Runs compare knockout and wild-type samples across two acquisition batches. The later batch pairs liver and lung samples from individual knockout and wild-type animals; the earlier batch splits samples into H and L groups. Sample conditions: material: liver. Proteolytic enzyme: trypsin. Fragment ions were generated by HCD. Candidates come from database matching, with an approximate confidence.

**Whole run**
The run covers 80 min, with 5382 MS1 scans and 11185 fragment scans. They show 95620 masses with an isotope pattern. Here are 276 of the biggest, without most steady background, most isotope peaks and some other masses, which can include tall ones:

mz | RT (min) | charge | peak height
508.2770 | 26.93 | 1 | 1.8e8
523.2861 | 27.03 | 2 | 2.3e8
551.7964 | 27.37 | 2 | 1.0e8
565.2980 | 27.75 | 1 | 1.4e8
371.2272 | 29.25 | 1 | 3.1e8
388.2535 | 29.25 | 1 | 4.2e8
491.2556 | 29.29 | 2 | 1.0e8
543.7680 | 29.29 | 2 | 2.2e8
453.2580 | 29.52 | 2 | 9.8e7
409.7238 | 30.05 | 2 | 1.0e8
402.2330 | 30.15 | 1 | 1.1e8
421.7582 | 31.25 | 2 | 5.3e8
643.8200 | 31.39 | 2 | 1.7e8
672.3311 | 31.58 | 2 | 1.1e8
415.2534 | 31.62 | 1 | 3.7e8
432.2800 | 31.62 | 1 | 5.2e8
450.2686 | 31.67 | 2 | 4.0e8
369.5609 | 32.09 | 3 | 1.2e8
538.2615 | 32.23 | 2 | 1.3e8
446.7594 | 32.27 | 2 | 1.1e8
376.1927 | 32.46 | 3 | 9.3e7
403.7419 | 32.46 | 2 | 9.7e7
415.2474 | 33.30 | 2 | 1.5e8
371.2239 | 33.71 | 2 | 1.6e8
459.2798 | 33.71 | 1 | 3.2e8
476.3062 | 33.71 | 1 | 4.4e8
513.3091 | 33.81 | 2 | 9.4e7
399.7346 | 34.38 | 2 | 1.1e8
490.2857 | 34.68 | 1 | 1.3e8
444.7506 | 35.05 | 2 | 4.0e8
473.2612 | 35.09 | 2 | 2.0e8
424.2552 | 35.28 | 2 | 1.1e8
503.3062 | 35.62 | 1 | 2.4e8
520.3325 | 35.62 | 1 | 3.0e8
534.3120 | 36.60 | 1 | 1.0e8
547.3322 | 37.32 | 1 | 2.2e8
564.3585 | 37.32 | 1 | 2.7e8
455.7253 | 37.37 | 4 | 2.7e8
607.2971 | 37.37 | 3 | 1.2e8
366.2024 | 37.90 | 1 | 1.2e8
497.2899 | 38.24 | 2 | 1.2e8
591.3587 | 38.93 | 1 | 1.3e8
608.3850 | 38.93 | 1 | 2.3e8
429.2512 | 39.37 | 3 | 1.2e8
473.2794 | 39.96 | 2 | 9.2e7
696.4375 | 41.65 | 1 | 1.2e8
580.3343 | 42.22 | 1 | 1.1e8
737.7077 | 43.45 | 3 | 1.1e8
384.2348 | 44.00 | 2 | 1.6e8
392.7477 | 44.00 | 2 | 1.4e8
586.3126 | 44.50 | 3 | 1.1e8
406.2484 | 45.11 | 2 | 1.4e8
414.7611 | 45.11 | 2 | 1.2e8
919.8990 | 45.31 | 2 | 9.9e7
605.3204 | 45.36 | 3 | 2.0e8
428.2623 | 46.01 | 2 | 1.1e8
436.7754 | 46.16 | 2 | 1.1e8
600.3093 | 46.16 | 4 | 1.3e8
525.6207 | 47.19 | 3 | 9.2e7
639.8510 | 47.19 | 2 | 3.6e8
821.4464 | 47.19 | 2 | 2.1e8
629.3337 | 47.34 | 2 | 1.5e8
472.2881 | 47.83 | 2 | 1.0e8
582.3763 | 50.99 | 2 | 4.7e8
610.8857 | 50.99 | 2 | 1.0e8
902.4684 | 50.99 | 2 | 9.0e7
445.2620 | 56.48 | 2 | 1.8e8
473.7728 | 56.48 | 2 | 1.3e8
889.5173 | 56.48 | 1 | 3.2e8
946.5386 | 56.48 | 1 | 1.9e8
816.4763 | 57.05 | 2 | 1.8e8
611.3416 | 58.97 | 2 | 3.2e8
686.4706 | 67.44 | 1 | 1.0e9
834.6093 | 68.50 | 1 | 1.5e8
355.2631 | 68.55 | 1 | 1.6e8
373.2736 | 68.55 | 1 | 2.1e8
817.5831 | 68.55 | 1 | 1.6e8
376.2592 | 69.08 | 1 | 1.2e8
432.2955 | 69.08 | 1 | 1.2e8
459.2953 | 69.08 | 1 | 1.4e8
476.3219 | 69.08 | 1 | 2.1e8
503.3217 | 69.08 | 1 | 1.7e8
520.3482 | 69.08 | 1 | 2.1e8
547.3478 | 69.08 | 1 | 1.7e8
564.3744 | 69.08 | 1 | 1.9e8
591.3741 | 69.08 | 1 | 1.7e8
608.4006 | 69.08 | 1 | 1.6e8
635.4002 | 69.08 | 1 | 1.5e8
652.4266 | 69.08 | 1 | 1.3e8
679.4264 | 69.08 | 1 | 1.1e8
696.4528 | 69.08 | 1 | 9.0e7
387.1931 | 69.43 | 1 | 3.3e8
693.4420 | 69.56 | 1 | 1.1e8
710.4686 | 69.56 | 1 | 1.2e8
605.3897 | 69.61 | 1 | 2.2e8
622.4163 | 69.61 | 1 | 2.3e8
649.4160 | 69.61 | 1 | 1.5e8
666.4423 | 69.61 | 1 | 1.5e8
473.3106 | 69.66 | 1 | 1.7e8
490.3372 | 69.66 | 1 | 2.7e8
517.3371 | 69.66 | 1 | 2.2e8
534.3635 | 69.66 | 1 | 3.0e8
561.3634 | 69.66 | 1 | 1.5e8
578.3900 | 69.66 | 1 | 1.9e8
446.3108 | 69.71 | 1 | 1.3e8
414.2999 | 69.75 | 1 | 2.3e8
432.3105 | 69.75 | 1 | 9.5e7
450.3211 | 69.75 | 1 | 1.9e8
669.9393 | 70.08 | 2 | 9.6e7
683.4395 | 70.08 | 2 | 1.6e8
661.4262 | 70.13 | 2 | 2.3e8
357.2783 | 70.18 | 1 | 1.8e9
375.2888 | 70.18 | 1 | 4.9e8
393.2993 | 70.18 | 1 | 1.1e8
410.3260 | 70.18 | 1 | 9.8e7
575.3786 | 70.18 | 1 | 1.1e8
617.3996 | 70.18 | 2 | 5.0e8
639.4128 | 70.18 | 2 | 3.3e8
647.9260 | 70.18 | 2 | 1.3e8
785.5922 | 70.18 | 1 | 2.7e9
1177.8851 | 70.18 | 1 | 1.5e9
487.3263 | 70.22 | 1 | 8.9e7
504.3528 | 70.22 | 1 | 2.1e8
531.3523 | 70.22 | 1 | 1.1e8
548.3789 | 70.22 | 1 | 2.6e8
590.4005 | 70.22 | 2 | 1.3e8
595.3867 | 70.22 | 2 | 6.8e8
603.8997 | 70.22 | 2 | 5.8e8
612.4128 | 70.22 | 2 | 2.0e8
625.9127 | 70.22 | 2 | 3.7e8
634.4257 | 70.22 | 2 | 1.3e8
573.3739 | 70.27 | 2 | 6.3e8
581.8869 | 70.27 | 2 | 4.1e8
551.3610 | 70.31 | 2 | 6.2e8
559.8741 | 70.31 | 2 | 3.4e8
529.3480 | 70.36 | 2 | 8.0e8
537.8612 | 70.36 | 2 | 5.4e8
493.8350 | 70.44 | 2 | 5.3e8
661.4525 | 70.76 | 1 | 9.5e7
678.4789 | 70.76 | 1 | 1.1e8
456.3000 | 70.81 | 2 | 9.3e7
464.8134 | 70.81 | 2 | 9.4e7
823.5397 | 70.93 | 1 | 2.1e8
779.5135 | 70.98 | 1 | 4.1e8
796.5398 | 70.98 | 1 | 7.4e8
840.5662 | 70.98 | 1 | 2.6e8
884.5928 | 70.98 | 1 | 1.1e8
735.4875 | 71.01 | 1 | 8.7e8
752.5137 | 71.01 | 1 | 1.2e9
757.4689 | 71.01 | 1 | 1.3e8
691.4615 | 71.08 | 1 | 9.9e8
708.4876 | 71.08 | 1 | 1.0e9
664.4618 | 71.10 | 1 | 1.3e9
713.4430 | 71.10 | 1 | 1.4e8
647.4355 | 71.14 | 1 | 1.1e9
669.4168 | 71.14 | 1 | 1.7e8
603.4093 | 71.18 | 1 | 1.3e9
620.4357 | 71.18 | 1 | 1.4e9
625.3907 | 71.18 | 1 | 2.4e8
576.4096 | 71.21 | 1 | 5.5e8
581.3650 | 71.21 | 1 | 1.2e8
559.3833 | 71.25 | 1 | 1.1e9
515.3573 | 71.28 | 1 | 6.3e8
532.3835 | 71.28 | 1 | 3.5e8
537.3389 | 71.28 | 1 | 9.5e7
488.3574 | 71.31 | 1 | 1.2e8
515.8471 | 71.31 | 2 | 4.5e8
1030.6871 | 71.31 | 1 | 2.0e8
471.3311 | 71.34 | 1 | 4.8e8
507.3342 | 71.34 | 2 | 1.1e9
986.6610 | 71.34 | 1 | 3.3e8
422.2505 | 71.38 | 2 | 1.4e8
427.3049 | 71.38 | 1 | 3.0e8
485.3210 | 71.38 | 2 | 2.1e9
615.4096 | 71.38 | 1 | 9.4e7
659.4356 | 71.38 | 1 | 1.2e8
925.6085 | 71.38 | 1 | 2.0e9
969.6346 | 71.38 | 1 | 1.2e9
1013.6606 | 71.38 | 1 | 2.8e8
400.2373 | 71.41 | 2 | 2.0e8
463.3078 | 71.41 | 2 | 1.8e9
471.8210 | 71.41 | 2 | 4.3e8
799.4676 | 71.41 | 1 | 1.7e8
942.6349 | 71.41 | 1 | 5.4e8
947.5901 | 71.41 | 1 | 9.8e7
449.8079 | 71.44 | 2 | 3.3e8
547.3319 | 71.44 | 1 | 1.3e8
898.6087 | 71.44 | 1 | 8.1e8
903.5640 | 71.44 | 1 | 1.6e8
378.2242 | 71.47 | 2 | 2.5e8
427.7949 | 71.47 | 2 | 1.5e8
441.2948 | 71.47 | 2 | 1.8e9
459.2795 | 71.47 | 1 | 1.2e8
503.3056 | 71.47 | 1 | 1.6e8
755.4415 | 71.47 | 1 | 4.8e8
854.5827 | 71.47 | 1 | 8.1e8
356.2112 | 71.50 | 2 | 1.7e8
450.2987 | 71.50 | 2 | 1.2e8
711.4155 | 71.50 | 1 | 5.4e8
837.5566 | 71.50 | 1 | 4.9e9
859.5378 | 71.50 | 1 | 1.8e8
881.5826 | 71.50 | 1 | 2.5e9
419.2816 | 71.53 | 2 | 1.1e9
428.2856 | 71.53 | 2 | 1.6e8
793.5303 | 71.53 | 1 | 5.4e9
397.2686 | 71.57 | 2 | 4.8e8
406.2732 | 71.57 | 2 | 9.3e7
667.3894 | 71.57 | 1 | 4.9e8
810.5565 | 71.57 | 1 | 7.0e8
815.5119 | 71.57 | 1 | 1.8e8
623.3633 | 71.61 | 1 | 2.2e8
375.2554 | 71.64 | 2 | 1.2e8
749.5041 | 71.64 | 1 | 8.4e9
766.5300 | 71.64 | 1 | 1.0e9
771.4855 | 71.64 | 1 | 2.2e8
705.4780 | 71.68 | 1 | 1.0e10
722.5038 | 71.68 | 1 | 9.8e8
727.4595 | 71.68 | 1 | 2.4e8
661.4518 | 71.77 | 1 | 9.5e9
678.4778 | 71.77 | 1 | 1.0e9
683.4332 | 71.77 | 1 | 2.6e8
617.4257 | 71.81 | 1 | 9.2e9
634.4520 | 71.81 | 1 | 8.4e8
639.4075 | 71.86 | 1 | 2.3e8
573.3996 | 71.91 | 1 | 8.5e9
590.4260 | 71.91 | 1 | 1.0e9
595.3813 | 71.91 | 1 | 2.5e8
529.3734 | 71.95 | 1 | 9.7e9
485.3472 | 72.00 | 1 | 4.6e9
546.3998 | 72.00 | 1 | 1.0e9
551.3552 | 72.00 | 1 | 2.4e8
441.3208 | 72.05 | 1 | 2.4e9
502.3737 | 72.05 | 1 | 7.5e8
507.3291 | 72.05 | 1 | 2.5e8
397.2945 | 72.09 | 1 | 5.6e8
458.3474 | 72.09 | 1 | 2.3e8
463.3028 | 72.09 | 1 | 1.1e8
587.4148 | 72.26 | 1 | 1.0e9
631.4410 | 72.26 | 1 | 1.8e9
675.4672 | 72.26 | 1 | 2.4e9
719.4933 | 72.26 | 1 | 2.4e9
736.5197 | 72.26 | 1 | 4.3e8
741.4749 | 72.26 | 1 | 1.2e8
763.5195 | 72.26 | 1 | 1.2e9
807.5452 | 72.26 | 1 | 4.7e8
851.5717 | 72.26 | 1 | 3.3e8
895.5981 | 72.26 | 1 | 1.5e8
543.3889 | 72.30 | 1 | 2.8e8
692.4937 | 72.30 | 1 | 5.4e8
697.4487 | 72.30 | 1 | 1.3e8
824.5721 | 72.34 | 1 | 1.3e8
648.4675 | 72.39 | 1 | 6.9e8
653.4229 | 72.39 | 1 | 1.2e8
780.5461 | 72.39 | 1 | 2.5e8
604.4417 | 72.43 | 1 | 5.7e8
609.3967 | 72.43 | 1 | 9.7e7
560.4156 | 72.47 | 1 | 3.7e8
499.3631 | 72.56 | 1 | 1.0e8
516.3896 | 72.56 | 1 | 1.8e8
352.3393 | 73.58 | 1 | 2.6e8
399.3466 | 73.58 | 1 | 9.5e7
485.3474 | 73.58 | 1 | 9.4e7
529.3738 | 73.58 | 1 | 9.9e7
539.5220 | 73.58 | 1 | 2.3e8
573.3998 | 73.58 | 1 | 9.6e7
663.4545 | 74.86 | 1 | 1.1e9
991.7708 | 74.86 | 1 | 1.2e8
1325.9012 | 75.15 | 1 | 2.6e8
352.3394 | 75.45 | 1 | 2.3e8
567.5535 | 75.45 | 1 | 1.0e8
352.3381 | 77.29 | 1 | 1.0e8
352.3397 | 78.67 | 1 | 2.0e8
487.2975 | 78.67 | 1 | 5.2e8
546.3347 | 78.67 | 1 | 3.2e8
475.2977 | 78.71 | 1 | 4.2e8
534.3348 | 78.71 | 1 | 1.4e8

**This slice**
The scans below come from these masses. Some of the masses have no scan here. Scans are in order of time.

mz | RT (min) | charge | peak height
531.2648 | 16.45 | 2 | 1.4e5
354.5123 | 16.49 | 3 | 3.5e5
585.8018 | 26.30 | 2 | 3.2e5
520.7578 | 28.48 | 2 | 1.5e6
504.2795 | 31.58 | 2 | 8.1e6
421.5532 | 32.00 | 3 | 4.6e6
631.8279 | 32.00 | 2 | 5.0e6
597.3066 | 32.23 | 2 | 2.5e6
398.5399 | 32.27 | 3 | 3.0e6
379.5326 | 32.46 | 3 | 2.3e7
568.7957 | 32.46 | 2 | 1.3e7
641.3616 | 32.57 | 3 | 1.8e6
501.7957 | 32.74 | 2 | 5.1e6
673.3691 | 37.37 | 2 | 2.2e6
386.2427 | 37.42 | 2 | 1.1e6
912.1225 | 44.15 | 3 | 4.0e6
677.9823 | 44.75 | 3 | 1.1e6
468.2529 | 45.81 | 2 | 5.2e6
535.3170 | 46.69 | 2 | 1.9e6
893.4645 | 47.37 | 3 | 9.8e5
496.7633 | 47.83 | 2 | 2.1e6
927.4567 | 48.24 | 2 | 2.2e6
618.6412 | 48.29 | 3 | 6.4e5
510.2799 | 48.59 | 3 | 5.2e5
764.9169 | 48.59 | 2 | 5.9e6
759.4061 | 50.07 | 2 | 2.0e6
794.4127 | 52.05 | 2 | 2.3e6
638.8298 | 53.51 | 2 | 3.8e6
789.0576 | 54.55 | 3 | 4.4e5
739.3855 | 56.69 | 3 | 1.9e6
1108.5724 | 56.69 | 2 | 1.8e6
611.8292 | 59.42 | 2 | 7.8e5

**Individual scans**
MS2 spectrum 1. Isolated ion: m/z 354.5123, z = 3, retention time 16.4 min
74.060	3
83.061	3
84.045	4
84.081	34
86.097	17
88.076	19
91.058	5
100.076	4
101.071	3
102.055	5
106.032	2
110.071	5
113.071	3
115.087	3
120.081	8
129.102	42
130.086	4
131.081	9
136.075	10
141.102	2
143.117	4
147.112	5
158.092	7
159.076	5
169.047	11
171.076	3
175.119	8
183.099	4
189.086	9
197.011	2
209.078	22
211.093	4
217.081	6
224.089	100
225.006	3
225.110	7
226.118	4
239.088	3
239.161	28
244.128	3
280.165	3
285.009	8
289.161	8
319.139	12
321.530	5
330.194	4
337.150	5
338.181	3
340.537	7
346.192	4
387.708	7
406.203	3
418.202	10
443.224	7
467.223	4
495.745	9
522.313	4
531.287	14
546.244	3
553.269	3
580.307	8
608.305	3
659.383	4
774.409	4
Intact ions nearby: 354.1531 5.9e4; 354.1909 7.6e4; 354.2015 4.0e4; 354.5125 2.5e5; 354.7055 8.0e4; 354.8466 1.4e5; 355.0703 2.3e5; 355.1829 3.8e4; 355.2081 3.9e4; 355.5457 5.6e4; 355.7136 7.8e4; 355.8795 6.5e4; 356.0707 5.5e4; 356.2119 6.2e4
Fragment ions: y1 +R (175.119); y2 +N (289.161); y3 +E (418.202); y4 +L (531.287); y5 +K (659.383); y5 2+ (330.194); y6 +D (774.409); y6 2+ (387.708); y8 2+ +SE (495.745); b2 +AS (159.076); y1-NH3 (158.092); y7-H2O 2+ (443.224); a2 (131.081); imm(E-H2O) (84.045); imm(K-NH3) (84.081); imm(L/I) (86.097); imm(E) (102.055)
Sequence: ASEDKLENR
ID confidence: 99%

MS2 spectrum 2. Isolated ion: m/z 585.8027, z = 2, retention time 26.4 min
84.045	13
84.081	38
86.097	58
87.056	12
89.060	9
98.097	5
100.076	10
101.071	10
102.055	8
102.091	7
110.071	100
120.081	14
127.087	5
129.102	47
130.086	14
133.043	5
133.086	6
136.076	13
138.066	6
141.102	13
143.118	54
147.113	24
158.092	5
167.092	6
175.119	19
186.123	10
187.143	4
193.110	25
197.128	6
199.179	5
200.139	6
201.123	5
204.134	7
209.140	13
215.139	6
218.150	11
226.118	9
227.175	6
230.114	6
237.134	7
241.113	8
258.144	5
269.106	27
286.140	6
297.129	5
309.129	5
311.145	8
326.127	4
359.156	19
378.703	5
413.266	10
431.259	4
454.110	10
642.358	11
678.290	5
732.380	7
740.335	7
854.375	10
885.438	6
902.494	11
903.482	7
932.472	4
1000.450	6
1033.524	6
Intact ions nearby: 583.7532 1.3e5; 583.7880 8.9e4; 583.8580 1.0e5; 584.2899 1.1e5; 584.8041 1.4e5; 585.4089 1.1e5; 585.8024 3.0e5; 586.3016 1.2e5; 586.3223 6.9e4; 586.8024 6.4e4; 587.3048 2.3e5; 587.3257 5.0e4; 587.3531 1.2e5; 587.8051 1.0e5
Fragment ions: y1 +K (147.113); y2 +A (218.150); y4 +NV (431.259); y7 +TAE (732.380); y9 +GI (902.494); y10 +M (1033.524); b2 +HM (269.106); b3 +G (326.127); b7 (740.335); b8 +N (854.375); y1-H2O (129.102); y1-NH3 (130.086); y2-H2O (200.139); y2-NH3 (201.123); a2 (241.113); imm(E-H2O) (84.045); imm(K-NH3) (84.081); imm(L/I) (86.097); imm(N) (87.056); imm(E) (102.055); imm(H) (110.071)
Sequence: HMGITAENVAK
ID confidence: 99%

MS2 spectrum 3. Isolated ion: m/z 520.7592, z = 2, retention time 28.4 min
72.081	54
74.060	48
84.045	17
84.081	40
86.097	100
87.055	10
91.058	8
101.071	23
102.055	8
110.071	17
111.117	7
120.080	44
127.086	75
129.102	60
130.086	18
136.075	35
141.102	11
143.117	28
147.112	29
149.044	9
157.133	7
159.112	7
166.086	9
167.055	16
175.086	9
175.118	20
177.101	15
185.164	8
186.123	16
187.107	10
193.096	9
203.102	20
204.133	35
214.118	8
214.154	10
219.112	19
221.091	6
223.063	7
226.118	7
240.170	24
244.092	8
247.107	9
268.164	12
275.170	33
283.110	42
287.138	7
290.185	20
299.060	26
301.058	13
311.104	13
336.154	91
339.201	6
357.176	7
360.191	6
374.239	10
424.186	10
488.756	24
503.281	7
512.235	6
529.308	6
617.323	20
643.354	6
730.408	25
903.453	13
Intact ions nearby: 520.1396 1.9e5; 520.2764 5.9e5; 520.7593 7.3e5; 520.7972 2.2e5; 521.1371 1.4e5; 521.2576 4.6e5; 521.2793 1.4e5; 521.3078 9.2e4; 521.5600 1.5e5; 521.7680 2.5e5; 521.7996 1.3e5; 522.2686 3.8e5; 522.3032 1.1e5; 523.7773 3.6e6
Fragment ions: y1 +K (147.112); y2 +G (204.133); y3 +A (275.170); y4 +V (374.239); y5 +E (503.281); y6 +N (617.323); y7 +L (730.408); b2 +M(ox)Y (311.104); b3 +L (424.186); y1-H2O (129.102); y1-NH3 (130.086); y2-H2O (186.123); y2-NH3 (187.107); b2-CH4SO (247.107); b3-CH4SO (360.191); a2 (283.110); precursor-CH4SO 2+ (488.756); int. LNE (357.176); imm(V) (72.081); imm(E-H2O) (84.045); imm(K-NH3) (84.081); imm(L/I) (86.097); imm(N) (87.055); imm(E) (102.055); imm(Y) (136.075)
Sequence: M(ox)YLNEVAGK
ID confidence: 99%

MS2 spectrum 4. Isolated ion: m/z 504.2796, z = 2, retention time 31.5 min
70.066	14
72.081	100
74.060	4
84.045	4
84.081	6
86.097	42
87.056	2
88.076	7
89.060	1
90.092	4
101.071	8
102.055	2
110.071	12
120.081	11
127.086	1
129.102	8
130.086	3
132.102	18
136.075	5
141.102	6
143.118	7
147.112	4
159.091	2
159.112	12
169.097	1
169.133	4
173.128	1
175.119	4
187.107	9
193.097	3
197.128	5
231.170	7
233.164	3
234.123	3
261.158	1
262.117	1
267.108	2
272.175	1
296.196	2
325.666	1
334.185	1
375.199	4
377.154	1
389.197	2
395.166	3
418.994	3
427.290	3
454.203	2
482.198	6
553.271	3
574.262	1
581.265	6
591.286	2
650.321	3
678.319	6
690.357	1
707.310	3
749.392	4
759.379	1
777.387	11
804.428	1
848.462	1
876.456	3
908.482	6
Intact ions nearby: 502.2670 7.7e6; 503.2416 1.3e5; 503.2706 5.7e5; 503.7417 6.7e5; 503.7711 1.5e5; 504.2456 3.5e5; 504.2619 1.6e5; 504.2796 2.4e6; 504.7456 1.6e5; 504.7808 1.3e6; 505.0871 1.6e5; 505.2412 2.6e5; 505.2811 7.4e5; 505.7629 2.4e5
Fragment ions: y1 +L (132.102); y2 +V (231.170); y4 +PV (427.290); y8 (908.482); b2 +VS (187.107); b5 +QEH (581.265); b6 +P (678.319); b7 +V (777.387); b7 2+ (389.197); b8 +V (876.456); y7-NH3 (804.428); b2-H2O (169.097); b7-H2O (759.379); a2 (159.112); a5 (553.271); a6 (650.321); a7 (749.392); a8 (848.462); int. PV-CO (169.133); int. PV (197.128); int. EH (267.108); int. PVV (296.196); int. HPV (334.185); int. QEH-H2O (377.154); int. QEH (395.166); int. SQEH (482.198); imm(P) (70.066); imm(V) (72.081); imm(E-H2O) (84.045); imm(L/I) (86.097); imm(Q) (101.071); imm(E) (102.055); imm(H) (110.071)
Sequence: VSQEHPVVL
ID confidence: 98%

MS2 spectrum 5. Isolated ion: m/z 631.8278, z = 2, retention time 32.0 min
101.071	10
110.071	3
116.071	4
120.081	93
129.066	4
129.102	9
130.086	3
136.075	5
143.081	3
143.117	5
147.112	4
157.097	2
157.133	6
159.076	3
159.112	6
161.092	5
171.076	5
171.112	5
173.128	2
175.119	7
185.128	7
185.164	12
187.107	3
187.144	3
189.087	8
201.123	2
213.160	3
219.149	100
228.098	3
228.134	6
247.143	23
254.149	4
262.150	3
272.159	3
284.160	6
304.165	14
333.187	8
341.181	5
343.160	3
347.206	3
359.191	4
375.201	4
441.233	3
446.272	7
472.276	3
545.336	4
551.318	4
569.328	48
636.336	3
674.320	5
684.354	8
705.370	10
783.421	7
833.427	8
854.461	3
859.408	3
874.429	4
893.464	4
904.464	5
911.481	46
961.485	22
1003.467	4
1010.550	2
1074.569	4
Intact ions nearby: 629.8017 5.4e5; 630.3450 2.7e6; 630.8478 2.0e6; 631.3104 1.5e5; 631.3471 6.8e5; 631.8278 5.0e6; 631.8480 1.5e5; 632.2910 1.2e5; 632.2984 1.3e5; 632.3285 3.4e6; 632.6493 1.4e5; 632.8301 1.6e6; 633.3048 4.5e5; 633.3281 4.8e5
Fragment ions: y1 +R (175.119); y2 +S (262.150); y3 +A (333.187); y4 +I (446.272); y5 +V (545.336); y6 +C(cam) (705.370); y7 +Q (833.427); y8 +A (904.464); y9 +G (961.485); y10 +L (1074.569); b2 +ST (189.087); b4 +LG (359.191); b2-H2O (171.076); b3-H2O (284.160); b4-H2O (341.181); a2 (161.092); imm(Q) (101.071)
Sequence: STLGAQC(cam)VIASR
ID confidence: 99%

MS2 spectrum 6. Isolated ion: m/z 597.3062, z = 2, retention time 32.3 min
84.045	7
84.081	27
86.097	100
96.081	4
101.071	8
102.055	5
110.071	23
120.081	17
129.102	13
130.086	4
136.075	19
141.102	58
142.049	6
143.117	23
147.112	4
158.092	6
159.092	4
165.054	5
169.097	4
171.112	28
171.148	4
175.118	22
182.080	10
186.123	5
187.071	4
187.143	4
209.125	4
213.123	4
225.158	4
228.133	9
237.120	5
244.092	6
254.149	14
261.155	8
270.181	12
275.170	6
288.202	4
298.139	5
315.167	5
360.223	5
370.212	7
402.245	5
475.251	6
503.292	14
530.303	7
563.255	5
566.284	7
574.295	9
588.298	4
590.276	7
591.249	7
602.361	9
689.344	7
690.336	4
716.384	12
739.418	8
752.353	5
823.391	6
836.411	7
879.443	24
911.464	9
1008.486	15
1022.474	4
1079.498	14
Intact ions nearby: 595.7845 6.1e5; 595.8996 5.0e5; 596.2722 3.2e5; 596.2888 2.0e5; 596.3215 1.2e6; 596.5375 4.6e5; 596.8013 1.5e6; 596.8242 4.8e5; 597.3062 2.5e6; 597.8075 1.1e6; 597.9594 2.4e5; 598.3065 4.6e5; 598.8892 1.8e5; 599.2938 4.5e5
Fragment ions: y1 +R (175.118); y2 +L (288.202); y3 +N (402.245); y4 +Q (530.303); y5 +W (716.384); y6 +Y (879.443); y7 +E (1008.486); b1 +(cam)-K (186.123); b2 +E (315.167); y1-NH3 (158.092); b2-NH3 (298.139); precursor-H2O 2+ (588.298); imm(E-H2O) (84.045); imm(K-NH3) (84.081); imm(L/I) (86.097); imm(Q) (101.071); imm(E) (102.055); imm(Y) (136.075); imm(W) (159.092)
Sequence: (cam)-KEYWQNLR
ID confidence: 85%
Other candidates: anything else (confidence 15%)

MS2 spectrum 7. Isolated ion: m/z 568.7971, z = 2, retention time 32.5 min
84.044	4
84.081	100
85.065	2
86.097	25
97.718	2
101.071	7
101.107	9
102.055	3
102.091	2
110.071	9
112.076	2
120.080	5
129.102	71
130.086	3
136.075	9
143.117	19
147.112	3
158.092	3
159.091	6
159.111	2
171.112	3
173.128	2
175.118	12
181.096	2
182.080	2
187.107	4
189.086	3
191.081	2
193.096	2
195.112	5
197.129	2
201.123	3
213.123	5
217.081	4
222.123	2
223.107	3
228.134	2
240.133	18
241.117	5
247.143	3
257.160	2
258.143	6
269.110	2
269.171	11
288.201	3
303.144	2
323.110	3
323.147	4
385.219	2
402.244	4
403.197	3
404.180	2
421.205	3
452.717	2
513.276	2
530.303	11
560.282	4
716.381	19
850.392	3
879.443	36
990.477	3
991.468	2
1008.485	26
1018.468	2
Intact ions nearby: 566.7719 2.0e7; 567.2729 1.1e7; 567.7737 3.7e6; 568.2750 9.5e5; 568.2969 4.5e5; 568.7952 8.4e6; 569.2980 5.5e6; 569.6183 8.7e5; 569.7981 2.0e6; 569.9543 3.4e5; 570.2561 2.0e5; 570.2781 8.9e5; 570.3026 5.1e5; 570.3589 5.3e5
Against scan 6, this peptide measures about 57.02 Da lighter. Shared peaks include that scan's y1, y2, y3, y4, y5, y6 and y7. Shifted by that mass: that scan's b2 to 258.143.
Fragment ions: y1 +R (175.118); y2 +L (288.201); y3 +N (402.244); y4 +Q (530.303); y5 +W (716.381); y6 +Y (879.443); y7 +E (1008.485); b2 +KE (258.143); b3 +Y (421.205); y1-NH3 (158.092); y3-NH3 (385.219); y4-NH3 (513.276); y7-H2O (990.477); y7-NH3 (991.468); b2-H2O (240.133); b2-NH3 (241.117); b3-H2O (403.197); b3-NH3 (404.180); a1 (101.107); precursor-NH3 2+ (560.282); int. NL (228.134); imm(E-H2O) (84.044); imm(K-NH3) (84.081); imm(L/I) (86.097); imm(Q) (101.071); imm(E) (102.055); imm(Y) (136.075); imm(W) (159.091)
Sequence: KEYWQNLR
ID confidence: 99%

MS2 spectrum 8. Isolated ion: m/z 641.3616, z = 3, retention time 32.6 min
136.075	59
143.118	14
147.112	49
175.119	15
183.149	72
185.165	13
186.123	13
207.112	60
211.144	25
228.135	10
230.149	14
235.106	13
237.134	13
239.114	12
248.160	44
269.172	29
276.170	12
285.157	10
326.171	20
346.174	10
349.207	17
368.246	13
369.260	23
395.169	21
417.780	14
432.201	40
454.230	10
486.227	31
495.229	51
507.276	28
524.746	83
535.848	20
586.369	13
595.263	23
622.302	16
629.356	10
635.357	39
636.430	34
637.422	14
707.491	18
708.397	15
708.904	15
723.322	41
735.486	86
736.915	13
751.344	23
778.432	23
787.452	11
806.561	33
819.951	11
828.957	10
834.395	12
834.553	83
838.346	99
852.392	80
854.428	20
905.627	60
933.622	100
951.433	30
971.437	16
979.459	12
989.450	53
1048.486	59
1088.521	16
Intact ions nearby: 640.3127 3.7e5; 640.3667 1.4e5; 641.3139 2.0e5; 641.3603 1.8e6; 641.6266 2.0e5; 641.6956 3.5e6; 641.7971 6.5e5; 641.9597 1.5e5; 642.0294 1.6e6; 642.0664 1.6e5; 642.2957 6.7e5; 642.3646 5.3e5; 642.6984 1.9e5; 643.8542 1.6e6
Fragment ions: y1 +K (147.112); y2 +T (248.160); y3 +T (349.207); y5 +GT (507.276); y6 +D (622.302); y7 +E (751.344); y8 +T (852.392); y9 +H (989.450); y9 2+ (495.229); y10 +V (1088.521); b3 +VLR (369.260); b7 (735.486); b7 2+ (368.246); b8 +V (834.553); b8 2+ (417.780); b9 +V (933.622); b10 2+ +H (535.848); b11 2+ +T (586.369); b13 2+ +ED (708.397); b14 2+ +G (736.915); y2-H2O (230.149); y9-H2O (971.437); y9-H2O 2+ (486.227); b15-H2O 2+ (778.432); b16-H2O 2+ (828.957); a2 (185.165); a7 (707.491); a8 (806.561); a9 (905.627); precursor-H2O 3+ (635.357); int. VH (237.134); int. HT (239.114); b13 2+ M+1 (708.904)
Sequence: VLRPGLVVVHTEDGTTTK
ID confidence: 99%

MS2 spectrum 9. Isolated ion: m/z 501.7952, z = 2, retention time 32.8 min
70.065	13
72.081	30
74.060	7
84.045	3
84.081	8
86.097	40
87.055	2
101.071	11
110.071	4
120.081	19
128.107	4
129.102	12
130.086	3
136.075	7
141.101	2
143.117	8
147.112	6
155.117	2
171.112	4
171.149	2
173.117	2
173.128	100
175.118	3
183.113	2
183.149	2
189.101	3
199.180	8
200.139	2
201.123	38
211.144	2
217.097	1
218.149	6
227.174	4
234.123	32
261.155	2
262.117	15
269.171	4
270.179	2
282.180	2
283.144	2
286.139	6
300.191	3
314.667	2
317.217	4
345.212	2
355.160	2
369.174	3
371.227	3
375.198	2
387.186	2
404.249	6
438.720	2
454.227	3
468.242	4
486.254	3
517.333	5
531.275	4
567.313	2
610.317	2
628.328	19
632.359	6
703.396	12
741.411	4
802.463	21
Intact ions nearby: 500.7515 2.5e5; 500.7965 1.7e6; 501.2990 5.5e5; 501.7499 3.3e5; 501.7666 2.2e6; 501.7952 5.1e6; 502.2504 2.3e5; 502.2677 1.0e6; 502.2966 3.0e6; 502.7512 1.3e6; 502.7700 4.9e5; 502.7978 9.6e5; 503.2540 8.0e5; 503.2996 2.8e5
Fragment ions: y1 +K (147.112); y2 +A (218.149); y3 +V (317.217); y4 +S (404.249); y5 +I (517.333); y6 +D (632.359); y7 +A (703.396); y8 +V (802.463); b2 +TV (201.123); b3 +V (300.191); b4 +A (371.227); b5 +D (486.254); y1-H2O (129.102); y1-NH3 (130.086); y2-H2O (200.139); b2-H2O (183.113); b3-H2O (282.180); b5-H2O (468.242); a1 (74.060); a2 (173.128); int. VA-CO (143.117); int. VA (171.112); int. VVA (270.179); int. VAD (286.139); int. ADIS (387.186); imm(V) (72.081); imm(K-NH3) (84.081); imm(L/I) (86.097)
Sequence: TVVADISVAK
ID confidence: 99%

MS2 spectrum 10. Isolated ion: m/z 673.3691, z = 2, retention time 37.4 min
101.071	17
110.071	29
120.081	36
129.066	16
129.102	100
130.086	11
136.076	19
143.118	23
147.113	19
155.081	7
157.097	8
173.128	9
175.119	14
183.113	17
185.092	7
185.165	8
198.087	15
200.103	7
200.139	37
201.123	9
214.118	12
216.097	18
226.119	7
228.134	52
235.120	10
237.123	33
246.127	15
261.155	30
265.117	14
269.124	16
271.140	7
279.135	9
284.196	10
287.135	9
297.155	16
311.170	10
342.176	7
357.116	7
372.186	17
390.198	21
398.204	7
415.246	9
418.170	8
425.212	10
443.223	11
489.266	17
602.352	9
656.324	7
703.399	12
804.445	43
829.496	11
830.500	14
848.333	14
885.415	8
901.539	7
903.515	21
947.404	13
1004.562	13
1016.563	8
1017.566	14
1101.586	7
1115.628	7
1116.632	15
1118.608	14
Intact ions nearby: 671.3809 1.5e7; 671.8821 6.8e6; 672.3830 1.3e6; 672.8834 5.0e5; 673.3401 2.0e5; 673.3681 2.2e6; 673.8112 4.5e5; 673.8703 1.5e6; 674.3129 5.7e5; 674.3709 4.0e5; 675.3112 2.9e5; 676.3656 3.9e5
Fragment ions: y1 +K (147.113); y2 +N (261.155); y3 +E (390.198); y4 +V (489.266); y5 +L (602.352); y6 +T (703.399); y7 +T (804.445); y8 +V (903.515); y9 +T (1004.562); y10 +N (1118.608); b2 +AG (129.066); b3 +V (228.134); b4 +N (342.176); b5 +T (443.223); y1-H2O (129.102); y1-NH3 (130.086); y3-H2O (372.186); y10-NH3 (1101.586); b5-H2O (425.212); a2 (101.071); a3 (200.139); int. GVN (271.140)
Sequence: AGVNTVTTLVENK
ID confidence: 99%

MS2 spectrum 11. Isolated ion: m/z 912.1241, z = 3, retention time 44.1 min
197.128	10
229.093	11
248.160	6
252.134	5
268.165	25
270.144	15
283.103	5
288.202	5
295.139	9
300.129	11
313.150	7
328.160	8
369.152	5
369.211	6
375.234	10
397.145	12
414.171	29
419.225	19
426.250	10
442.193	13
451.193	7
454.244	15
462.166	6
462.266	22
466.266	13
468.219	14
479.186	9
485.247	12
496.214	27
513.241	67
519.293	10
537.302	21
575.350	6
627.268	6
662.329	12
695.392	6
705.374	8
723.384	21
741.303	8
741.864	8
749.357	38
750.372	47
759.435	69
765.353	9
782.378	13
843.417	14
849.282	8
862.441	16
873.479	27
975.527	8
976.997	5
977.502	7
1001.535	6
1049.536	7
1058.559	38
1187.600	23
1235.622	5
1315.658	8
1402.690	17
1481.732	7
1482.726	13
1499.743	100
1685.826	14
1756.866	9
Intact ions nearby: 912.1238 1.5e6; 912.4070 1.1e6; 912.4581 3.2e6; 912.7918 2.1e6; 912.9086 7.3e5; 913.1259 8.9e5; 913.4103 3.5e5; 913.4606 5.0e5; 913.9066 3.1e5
Fragment ions: y2 +IR (288.202); y3 +S (375.234); y4 +S (462.266); y5 +L (575.350); y7 +PS (759.435); y8 +N (873.479); y9 +Q (1001.535); y10 +G (1058.559); y11 +E (1187.600); y12 +Q (1315.658); y13 +S (1402.690); y14 +P (1499.743); y14 2+ (750.372); y15 +W (1685.826); y15 2+ (843.417); y16 +A (1756.866); y18 2+ +PV (976.997); b3 +NAN (300.129); b4 +N (414.171); b5 +V (513.241); b8 +PAT (782.378); b11 +PVA (1049.536); b12 +W (1235.622); y14-H2O (1481.732); y14-NH3 (1482.726); y14-NH3 2+ (741.864); b3-NH3 (283.103); b4-NH3 (397.145); b5-NH3 (496.214); b8-NH3 (765.353); a5 (485.247); int. VP (197.128); int. NN (229.093); int. PAT-H2O (252.134); int. VPA (268.165); int. PAT (270.144); int. PSQ-H2O (295.139); int. PSQ (313.150); int. NNV (328.160); int. VPAT (369.211); int. PSQE (442.193); int. PVAW (454.244); int. PATPV (466.266); int. PATPVA (537.302); int. PSQEGQ (627.268); y18 2+ M+1 (977.502)
Sequence: NANNVPATPVAWPSQEGQNPSLSSIR
ID confidence: 99%

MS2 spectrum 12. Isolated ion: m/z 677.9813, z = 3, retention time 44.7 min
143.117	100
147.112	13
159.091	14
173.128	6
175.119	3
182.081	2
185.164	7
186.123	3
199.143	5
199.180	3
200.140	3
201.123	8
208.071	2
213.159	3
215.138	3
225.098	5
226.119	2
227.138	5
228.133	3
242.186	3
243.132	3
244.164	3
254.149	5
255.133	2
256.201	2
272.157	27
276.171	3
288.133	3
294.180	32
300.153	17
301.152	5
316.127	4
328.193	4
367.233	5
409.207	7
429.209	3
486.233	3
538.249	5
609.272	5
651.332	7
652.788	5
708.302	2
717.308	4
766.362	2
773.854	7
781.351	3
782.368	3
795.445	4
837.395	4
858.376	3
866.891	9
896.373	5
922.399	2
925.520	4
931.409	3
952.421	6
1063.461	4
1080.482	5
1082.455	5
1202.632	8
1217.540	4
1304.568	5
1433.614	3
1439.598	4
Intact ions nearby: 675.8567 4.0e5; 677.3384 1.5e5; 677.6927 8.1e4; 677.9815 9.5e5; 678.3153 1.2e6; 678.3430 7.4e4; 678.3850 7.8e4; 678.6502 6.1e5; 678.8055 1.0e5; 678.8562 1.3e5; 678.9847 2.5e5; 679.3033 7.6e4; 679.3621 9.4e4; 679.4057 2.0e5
Fragment ions: y1 +K (147.112); y2 +F (294.180); y3 +D (409.207); y4 +E (538.249); y5 +I (651.332); y6 +D (766.362); y7 +A (837.395); y8 +D (952.421); y9 +Q (1080.482); y10 +H (1217.540); y10 2+ (609.272); y11 +S (1304.568); y11 2+ (652.788); y12 +E (1433.614); y12 2+ (717.308); y13 2+ +L (773.854); y14 2+ +W (866.891); y15 2+ +E (931.409); b2 +(cam)-IE (300.153); b3 +W (486.233); y2-H2O (276.171); y9-NH3 (1063.461); y12-H2O 2+ (708.302); y14-NH3 2+ (858.376); y15-H2O 2+ (922.399); a1 (143.117); a2 (272.157); int. LE-CO (215.138); int. SH (225.098); int. LE (243.132); int. EW-CO (288.133); int. EW (316.127); int. EWL (429.209); imm(W) (159.091)
Sequence: (cam)-IEWLESHQDADIEDFK
ID confidence: 80%
Other candidates: anything else (confidence 20%)

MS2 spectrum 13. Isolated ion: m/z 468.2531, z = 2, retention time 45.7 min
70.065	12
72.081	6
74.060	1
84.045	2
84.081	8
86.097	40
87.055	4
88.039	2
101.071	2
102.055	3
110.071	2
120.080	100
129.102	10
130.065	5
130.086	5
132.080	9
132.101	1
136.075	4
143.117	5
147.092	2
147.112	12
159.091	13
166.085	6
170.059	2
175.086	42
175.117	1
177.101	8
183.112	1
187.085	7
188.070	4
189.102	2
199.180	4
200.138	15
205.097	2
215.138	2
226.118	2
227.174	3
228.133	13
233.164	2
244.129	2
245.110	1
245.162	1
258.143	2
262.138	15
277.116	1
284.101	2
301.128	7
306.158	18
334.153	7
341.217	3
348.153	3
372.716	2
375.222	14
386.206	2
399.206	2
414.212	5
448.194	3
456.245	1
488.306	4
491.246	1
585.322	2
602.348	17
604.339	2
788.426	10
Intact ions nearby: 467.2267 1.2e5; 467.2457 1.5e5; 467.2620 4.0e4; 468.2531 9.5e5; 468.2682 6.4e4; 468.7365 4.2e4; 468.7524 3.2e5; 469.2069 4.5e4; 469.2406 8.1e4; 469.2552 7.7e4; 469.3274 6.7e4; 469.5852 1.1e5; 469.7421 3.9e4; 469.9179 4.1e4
Fragment ions: y1 +K (147.112); y2 +D (262.138); y3 +L (375.222); y4 +I (488.306); y5 +N (602.348); y6 +W (788.426); b2 +FW (334.153); b3 +N (448.194); y1-H2O (129.102); y1-NH3 (130.086); y2-H2O (244.129); y2-NH3 (245.110); y5-NH3 (585.322); y6-NH3 2+ (386.206); a2 (306.158); int. IL-CO (199.180); int. NI-CO (200.138); int. IL (227.174); int. NI (228.133); int. WN (301.128); int. NIL (341.217); int. WNI (414.212); int. NILD (456.245); imm(K-NH3) (84.081); imm(L/I) (86.097); imm(N) (87.055); imm(D) (88.039); imm(F) (120.080); imm(W) (159.091)
Sequence: FWNILDK
ID confidence: 99%

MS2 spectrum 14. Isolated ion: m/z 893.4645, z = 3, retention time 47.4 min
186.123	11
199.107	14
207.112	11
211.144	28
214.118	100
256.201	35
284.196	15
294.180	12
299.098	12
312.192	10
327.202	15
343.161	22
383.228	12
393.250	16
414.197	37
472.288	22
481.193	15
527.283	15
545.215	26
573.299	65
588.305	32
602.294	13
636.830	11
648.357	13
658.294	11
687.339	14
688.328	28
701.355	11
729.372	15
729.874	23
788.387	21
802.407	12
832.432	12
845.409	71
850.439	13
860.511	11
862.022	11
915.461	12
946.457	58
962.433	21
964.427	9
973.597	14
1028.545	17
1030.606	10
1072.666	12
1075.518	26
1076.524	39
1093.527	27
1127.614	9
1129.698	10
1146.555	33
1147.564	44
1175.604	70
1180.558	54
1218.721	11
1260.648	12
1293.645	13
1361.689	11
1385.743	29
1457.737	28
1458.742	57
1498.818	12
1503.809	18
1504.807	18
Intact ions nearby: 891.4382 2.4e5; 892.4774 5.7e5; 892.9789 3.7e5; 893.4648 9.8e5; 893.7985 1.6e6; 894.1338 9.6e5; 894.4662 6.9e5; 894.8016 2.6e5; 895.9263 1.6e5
Fragment ions: y5 (573.299); y6 +Q (701.355); y7 +S (788.387); y8 +G (845.409); y9 +T (946.457); y10 +F (1093.527); y11 +S (1180.558); y12 +I (1293.645); b2 +(cam)-VG (214.118); b3 +E (343.161); b4 +A (414.197); b5 +L (527.283); b8 +VSH (850.439); b10 +PE (1076.524); b11 +V (1175.604); b11 2+ (588.305); b12 2+ +P (636.830); b13 +L (1385.743); b14 +I (1498.818); y10-H2O (1075.518); b8-H2O (832.432); a2 (186.123); int. PT (199.107); int. PL (211.144); int. ALV (284.196)
Sequence: (cam)-VGEALVSHPEVPLISFTGSQPTAER
ID confidence: 55%
Other candidates: anything else (confidence 45%)

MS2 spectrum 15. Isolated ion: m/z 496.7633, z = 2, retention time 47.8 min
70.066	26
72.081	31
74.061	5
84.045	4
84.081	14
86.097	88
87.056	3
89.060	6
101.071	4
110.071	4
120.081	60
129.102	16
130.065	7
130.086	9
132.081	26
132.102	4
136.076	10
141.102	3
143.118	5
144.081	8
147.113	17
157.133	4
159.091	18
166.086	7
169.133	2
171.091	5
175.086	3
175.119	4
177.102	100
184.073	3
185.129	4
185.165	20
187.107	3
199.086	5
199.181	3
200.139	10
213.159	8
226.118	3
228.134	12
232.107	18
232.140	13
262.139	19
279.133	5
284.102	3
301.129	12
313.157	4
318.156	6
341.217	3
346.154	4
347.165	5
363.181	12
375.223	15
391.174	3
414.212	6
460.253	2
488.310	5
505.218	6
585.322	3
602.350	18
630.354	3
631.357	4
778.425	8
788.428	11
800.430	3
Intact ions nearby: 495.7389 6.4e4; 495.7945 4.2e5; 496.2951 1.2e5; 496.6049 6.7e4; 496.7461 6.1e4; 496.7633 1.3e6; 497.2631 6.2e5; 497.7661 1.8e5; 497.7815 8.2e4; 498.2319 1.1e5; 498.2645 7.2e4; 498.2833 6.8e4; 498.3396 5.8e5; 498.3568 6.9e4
Against scan 13, the neutral mass is about 57.02 Da heavier. Shared peaks include that scan's y1, y2, y3, y4, y5 and y6. Moved by the same mass: that scan's b2 to 391.174, b3 to 505.218.
Fragment ions: y1 +K (147.113); y2 +D (262.139); y3 +L (375.223); y4 +I (488.310); y5 +N (602.350); y6 +W (788.428); b2 +(cam)-FW (391.174); b3 +N (505.218); y1-H2O (129.102); y1-NH3 (130.086); y5-NH3 (585.322); a1 (177.102); a2 (363.181); int. NI-CO (200.139); int. NI (228.134); int. WN (301.129); int. NIL (341.217); int. WNI (414.212); imm(K-NH3) (84.081); imm(L/I) (86.097); imm(N) (87.056); imm(F) (120.081); imm(W) (159.091)
Sequence: (cam)-FWNILDK
ID confidence: 90%

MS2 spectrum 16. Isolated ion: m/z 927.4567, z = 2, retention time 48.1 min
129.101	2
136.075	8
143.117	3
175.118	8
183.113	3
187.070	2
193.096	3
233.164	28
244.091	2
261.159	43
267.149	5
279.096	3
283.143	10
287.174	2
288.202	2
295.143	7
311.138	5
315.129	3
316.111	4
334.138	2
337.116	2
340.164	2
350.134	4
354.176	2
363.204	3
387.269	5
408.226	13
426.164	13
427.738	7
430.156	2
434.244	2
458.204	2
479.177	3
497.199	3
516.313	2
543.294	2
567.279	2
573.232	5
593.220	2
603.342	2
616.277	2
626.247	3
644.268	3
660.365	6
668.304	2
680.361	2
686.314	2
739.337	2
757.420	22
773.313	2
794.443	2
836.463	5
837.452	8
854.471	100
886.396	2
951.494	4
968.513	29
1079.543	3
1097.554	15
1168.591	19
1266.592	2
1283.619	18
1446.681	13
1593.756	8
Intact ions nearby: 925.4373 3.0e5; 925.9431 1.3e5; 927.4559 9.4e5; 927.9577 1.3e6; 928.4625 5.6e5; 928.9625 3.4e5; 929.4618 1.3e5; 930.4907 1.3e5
Fragment ions: y1 +R (175.118); y2 +L (288.202); y3 +V (387.269); y4 +E (516.313); y5 +S (603.342); y6 +G (660.365); y7 +P (757.420); y8 +P (854.471); y8 2+ (427.738); y9 +N (968.513); y10 +E (1097.554); y11 +A (1168.591); y12 +D (1283.619); y13 +Y (1446.681); y14 +F (1593.756); b2 +IF (261.159); b3 +F (408.226); b5 +YD (686.314); b7 +AE (886.396); y8-H2O (836.463); y9-NH3 (951.494); y10-H2O (1079.543); y12-NH3 (1266.592); b5-H2O (668.304); b6-H2O (739.337); a2 (233.164); int. DA (187.070); int. EN (244.091); int. FF-CO (267.149); int. YD (279.096); int. FY-CO (283.143); int. FF (295.143); int. FY (311.138); int. AEN (315.129); int. DAE (316.111); int. YDA (350.134); int. FYD (426.164); int. DAEN (430.156); int. FFY (458.204); int. YDAE (479.177); int. FYDA (497.199); int. PPGSEV (567.279); int. FFYD (573.232); imm(Y) (136.075)
Sequence: IFFYDAENPPGSEVLR
ID confidence: 99%

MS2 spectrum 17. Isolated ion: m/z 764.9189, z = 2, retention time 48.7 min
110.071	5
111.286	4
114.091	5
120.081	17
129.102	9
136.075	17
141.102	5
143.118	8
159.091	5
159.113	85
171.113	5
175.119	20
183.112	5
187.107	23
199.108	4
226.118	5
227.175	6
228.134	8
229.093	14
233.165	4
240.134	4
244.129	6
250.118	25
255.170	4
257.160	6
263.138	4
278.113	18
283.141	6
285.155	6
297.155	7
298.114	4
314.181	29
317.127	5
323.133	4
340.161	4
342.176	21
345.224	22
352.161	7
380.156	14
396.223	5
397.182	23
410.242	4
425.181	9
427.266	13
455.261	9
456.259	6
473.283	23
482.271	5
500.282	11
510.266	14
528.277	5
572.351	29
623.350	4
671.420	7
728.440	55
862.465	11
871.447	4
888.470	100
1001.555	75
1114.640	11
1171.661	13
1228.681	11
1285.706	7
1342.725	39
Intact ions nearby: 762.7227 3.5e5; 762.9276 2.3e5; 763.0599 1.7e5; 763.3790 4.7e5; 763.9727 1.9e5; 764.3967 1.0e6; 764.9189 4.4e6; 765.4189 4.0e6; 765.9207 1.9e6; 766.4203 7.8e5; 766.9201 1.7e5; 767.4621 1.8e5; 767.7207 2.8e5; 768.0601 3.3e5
Fragment ions: y1 +R (175.119); y3 +GL (345.224); y4 +Q (473.283); y5 +V (572.351); y6 +V (671.420); y7 +G (728.440); y8 +C(cam) (888.470); y9 +L (1001.555); y10 +L (1114.640); y11 +G (1171.661); y12 +G (1228.681); y13 +G (1285.706); y14 +G (1342.725); b2 +SV (187.107); b3 +G (244.129); b7 (528.277); y4-NH3 (456.259); y8-NH3 (871.447); b3-H2O (226.118); b4-H2O (283.141); b5-H2O (340.161); b6-H2O (397.182); b7-H2O (510.266); b8-H2O (623.350); a2 (159.113); a7 (500.282); int. GL-CO (143.118); int. GL (171.113); int. LL (227.175); int. VQ (228.134); int. GGGG (229.093); int. VQG (285.155); int. C(cam)GV (317.127)
Sequence: SVGGGGLLC(cam)GVVQGLR
ID confidence: 99%

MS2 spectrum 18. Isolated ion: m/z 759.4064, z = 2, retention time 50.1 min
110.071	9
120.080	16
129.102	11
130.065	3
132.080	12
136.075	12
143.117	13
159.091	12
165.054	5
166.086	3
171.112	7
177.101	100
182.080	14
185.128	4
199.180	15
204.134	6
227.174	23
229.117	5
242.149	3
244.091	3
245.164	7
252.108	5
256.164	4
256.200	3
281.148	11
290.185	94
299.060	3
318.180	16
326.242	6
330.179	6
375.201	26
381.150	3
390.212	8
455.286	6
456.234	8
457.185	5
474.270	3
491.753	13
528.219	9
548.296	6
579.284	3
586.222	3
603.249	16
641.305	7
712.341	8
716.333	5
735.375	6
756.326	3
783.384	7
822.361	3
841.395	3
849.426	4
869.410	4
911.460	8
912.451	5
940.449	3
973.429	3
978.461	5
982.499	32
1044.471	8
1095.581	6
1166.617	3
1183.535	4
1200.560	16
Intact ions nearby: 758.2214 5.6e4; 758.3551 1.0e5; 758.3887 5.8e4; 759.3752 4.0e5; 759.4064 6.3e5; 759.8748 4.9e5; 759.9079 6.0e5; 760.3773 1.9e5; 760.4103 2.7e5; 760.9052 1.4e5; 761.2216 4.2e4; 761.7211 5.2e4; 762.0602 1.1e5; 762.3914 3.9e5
Fragment ions: y1 +Y (182.080); y2 +V (281.148); b2 +IL (227.174); b3 +V (326.242); b4 +E (455.286); b9 (911.460); b10 +A (982.499); b11 +L (1095.581); b12 +A (1166.617); a2 (199.180); imm(Y) (136.075)
Sequence: ILVEPAC(cam)GAALAAVY
ID confidence: 99%

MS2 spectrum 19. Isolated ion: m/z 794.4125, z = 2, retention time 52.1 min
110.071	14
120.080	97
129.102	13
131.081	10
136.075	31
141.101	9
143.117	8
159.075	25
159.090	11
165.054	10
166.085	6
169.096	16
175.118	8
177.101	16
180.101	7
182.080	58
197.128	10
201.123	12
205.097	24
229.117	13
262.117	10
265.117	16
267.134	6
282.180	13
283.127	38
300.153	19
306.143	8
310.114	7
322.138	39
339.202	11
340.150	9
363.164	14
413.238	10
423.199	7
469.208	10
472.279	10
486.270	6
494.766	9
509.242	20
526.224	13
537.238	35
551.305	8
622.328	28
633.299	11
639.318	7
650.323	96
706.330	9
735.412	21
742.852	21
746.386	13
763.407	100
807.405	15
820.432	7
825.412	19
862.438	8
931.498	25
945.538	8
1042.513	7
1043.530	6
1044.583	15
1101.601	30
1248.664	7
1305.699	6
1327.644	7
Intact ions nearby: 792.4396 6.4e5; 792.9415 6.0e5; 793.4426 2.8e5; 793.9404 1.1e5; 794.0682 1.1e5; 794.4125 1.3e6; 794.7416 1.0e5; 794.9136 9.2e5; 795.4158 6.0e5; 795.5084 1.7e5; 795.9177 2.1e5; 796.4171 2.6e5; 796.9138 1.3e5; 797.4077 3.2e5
Fragment ions: y1 +Y (182.080); y2 +T (283.127); y3 +G (340.150); y8 (825.412); b5 (537.238); b6 +L (650.323); b7 +I (763.407); b9 +PA (931.498); b10 +L (1044.583); b11 +G (1101.601); b11 2+ (551.305); b12 +F (1248.664); b13 +G (1305.699); y2-H2O (265.117); y3-H2O (322.138); y4-H2O (469.208); y5-H2O (526.224); y6-H2O (639.318); y8-H2O (807.405); b6-NH3 (633.299); b7-NH3 (746.386); a5 (509.242); a6 (622.328); a7 (735.412); int. GT-CO (131.081); int. PA-CO (141.101); int. GT (159.075); int. PA (169.096); int. GF-CO (177.101); int. GF (205.097); int. GFG (262.117); int. IPA (282.180); int. FGT (306.143); int. DGH (310.114); int. PALG (339.202); int. GFGT (363.164); int. DGHL (423.199); int. PALGF (486.270); imm(H) (110.071); imm(F) (120.080); imm(Y) (136.075)
Sequence: LNDGHLIPALGFGTY
ID confidence: 95%

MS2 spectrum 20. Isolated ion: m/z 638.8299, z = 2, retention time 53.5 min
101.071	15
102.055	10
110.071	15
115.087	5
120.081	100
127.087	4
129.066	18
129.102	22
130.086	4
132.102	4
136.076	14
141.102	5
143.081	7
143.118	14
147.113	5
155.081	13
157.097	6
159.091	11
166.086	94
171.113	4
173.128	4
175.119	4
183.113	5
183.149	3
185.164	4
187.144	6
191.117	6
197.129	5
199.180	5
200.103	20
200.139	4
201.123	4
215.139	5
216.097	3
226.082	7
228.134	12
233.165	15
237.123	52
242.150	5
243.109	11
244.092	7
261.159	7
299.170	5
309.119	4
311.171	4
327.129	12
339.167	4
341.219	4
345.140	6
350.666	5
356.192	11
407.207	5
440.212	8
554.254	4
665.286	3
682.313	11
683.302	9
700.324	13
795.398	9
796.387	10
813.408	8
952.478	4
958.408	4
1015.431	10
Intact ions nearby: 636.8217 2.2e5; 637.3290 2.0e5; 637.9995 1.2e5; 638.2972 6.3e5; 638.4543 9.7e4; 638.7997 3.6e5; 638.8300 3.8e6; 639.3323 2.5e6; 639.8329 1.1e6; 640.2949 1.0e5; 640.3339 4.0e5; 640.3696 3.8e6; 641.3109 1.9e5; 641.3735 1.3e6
Fragment ions: y1 +F (166.086); y2 +A (237.123); b2 +EN (244.092); b3 +T (345.140); b6 +LNQ (700.324); b7 +L (813.408); b2-H2O (226.082); b3-H2O (327.129); b4-H2O (440.212); b5-H2O (554.254); b6-H2O (682.313); b6-NH3 (683.302); b7-H2O (795.398); b7-NH3 (796.387); b9-NH3 (952.478); a1 (102.055); a2 (216.097); int. AA-CO (115.087); int. GA (129.066); int. VG-CO (129.102); int. AA (143.081); int. VG (157.097); int. TL-CO (187.144); int. TL-H2O (197.129); int. GAA (200.103); int. LN-CO (200.139); int. TL (215.139); int. LN (228.134); int. QL (242.150); int. NQ (243.109); int. VGAA (299.170); int. QLV (341.219); int. LNQ (356.192); imm(Q) (101.071); imm(F) (120.081)
Sequence: ENTLNQLVGAAF
ID confidence: 99%

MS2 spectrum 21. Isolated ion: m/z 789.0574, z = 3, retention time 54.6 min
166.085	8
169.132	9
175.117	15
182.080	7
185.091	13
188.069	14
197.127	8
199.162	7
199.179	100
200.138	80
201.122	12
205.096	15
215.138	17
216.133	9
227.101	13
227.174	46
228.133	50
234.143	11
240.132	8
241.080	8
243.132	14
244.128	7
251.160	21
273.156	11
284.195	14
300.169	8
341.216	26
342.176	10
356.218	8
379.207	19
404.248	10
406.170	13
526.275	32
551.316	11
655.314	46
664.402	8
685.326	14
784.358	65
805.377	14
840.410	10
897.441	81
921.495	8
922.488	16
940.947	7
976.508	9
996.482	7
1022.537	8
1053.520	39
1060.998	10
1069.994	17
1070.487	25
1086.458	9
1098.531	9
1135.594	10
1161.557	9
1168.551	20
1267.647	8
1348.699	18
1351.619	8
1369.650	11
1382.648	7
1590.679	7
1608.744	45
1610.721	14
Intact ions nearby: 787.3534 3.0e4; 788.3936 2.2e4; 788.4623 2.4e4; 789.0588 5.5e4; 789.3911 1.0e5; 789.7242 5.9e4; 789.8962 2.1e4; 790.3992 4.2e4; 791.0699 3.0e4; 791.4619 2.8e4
Fragment ions: y1 +R (175.117); y3 +GF (379.207); y4 +F (526.275); y5 +E (655.314); y6 +E (784.358); y7 +L (897.441); y9 +GV (1053.520); y10 +D (1168.551); y11 +V (1267.647); y12 +D (1382.648); y14 +PE (1608.744); y17 2+ +GSK (940.947); y19 2+ +EE (1069.994); b2 +LI (227.174); b3 +E (356.218); b10 (1098.531); b13 +VDG (1369.650); b13 2+ (685.326); y18-H2O 2+ (996.482); y19-H2O 2+ (1060.998); b13-H2O (1351.619); a2 (199.179); int. FG (205.096); int. IE-CO (215.138); int. SK (216.133); int. PE (227.101); int. IE (243.132); int. GSK (273.156); y19 2+ M+1 (1070.487)
Sequence: LIEEGSKPEDVDGVLEEFGFR
ID confidence: 99%

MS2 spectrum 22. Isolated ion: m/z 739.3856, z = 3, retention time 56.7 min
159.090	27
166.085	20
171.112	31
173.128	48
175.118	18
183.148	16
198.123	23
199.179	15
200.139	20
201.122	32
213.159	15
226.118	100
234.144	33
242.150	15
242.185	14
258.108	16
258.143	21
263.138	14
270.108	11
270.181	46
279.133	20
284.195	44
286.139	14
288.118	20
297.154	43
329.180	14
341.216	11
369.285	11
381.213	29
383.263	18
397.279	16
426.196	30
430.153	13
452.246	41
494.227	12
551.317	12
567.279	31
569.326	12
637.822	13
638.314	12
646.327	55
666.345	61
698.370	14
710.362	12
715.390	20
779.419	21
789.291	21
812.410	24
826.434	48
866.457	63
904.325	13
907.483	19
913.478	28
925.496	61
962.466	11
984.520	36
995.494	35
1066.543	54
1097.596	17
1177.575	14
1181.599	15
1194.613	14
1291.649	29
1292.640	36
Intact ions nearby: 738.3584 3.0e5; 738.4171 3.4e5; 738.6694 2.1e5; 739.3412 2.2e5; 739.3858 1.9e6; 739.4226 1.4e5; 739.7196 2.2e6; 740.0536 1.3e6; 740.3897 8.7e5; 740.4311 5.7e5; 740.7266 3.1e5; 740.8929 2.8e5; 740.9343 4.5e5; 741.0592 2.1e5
Fragment ions: y2 +SK (234.144); y3 +F (381.213); y4 +A (452.246); y5 +D (567.279); y6 +V (666.345); y7 +I (779.419); y8 +S (866.457); y9 +E (995.494); y10 +A (1066.543); y12 +PQ (1291.649); y12 2+ (646.327); b2 +LG (171.112); b3 +L (284.195); b4 +L (397.279); b6 +GD (569.326); b7 +E (698.370); b8 +Q (826.434); b9 +V (925.496); y11-NH3 (1177.575); y12-NH3 2+ (637.822); b6-H2O (551.317); b9-H2O (907.483); a4 (369.285); int. SI-CO (173.128); int. PQ-CO (198.123); int. SI (201.122); int. IV (213.159); int. PQ (226.118); int. EQ (258.108); int. AES-H2O (270.108); int. LGD (286.139); int. AES (288.118); int. PQA (297.154); int. GLLG (341.216); int. PQAE (426.196); int. GDEQ (430.153)
Sequence: LGLLGDEQVPQAESIVDAFSK
ID confidence: 99%

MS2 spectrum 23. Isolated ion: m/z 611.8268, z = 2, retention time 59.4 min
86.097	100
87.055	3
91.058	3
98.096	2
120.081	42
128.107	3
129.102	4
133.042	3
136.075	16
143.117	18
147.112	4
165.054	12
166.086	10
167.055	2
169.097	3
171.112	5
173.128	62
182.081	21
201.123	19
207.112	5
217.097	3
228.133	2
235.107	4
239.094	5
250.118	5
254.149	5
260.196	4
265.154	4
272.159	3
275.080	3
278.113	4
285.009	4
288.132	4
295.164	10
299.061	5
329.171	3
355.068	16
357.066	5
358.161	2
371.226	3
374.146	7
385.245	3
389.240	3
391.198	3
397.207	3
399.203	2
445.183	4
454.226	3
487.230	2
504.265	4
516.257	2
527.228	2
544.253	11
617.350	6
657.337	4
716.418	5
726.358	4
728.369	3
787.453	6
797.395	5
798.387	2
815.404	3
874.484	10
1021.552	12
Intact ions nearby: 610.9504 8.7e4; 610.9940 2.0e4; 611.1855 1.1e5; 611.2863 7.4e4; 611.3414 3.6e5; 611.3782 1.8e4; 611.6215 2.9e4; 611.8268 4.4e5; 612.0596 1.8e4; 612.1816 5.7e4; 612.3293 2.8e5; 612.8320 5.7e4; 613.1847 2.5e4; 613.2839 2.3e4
Fragment ions: y1 +Y (182.081); y2 +L (295.164); b2 +AV (171.112); b4 +C(cam)N (445.183); b5 +V (544.253); b6 +I (657.337); b7 +A (728.369); b8 +S (815.404); b5-NH3 (527.228); b8-H2O (797.395); a2 (143.117); a5 (516.257); int. IAS-H2O (254.149); int. IAS (272.159); int. VIAS (371.226); int. VC(cam)N (374.146); int. IASL (385.245); int. C(cam)NVI (487.230); imm(L/I) (86.097); imm(N) (87.055); imm(C(cam)) (133.042); imm(Y) (136.075)
Sequence: AVC(cam)NVIASLLY
ID confidence: 99%

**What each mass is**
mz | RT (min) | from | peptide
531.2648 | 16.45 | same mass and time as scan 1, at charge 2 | ASEDKLENR
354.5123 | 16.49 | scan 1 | ASEDKLENR
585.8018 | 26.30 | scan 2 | HMGITAENVAK
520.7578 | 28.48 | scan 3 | M(ox)YLNEVAGK
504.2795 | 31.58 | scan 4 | VSQEHPVVL
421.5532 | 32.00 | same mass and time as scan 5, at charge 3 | STLGAQC(cam)VIASR
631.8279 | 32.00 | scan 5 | STLGAQC(cam)VIASR
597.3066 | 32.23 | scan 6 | (cam)-KEYWQNLR
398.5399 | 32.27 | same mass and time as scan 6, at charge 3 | (cam)-KEYWQNLR
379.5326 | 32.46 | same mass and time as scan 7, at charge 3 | KEYWQNLR
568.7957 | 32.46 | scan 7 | KEYWQNLR
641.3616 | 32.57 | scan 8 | VLRPGLVVVHTEDGTTTK
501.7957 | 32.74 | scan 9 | TVVADISVAK
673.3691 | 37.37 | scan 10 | AGVNTVTTLVENK
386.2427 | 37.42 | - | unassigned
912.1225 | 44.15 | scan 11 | NANNVPATPVAWPSQEGQNPSLSSIR
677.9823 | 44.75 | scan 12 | (cam)-IEWLESHQDADIEDFK (uncertain)
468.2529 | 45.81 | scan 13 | FWNILDK
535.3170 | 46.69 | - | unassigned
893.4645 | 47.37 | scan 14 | (cam)-VGEALVSHPEVPLISFTGSQPTAER (uncertain)
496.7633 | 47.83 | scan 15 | (cam)-FWNILDK
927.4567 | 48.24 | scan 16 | IFFYDAENPPGSEVLR
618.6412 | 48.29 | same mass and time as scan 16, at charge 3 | IFFYDAENPPGSEVLR
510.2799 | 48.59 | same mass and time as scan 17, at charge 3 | SVGGGGLLC(cam)GVVQGLR
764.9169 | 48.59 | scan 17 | SVGGGGLLC(cam)GVVQGLR
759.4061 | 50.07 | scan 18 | ILVEPAC(cam)GAALAAVY
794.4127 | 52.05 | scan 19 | LNDGHLIPALGFGTY
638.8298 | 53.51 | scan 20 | ENTLNQLVGAAF
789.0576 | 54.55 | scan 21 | LIEEGSKPEDVDGVLEEFGFR
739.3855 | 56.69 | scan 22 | LGLLGDEQVPQAESIVDAFSK
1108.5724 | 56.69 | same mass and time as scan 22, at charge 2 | LGLLGDEQVPQAESIVDAFSK
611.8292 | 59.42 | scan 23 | AVC(cam)NVIASLLY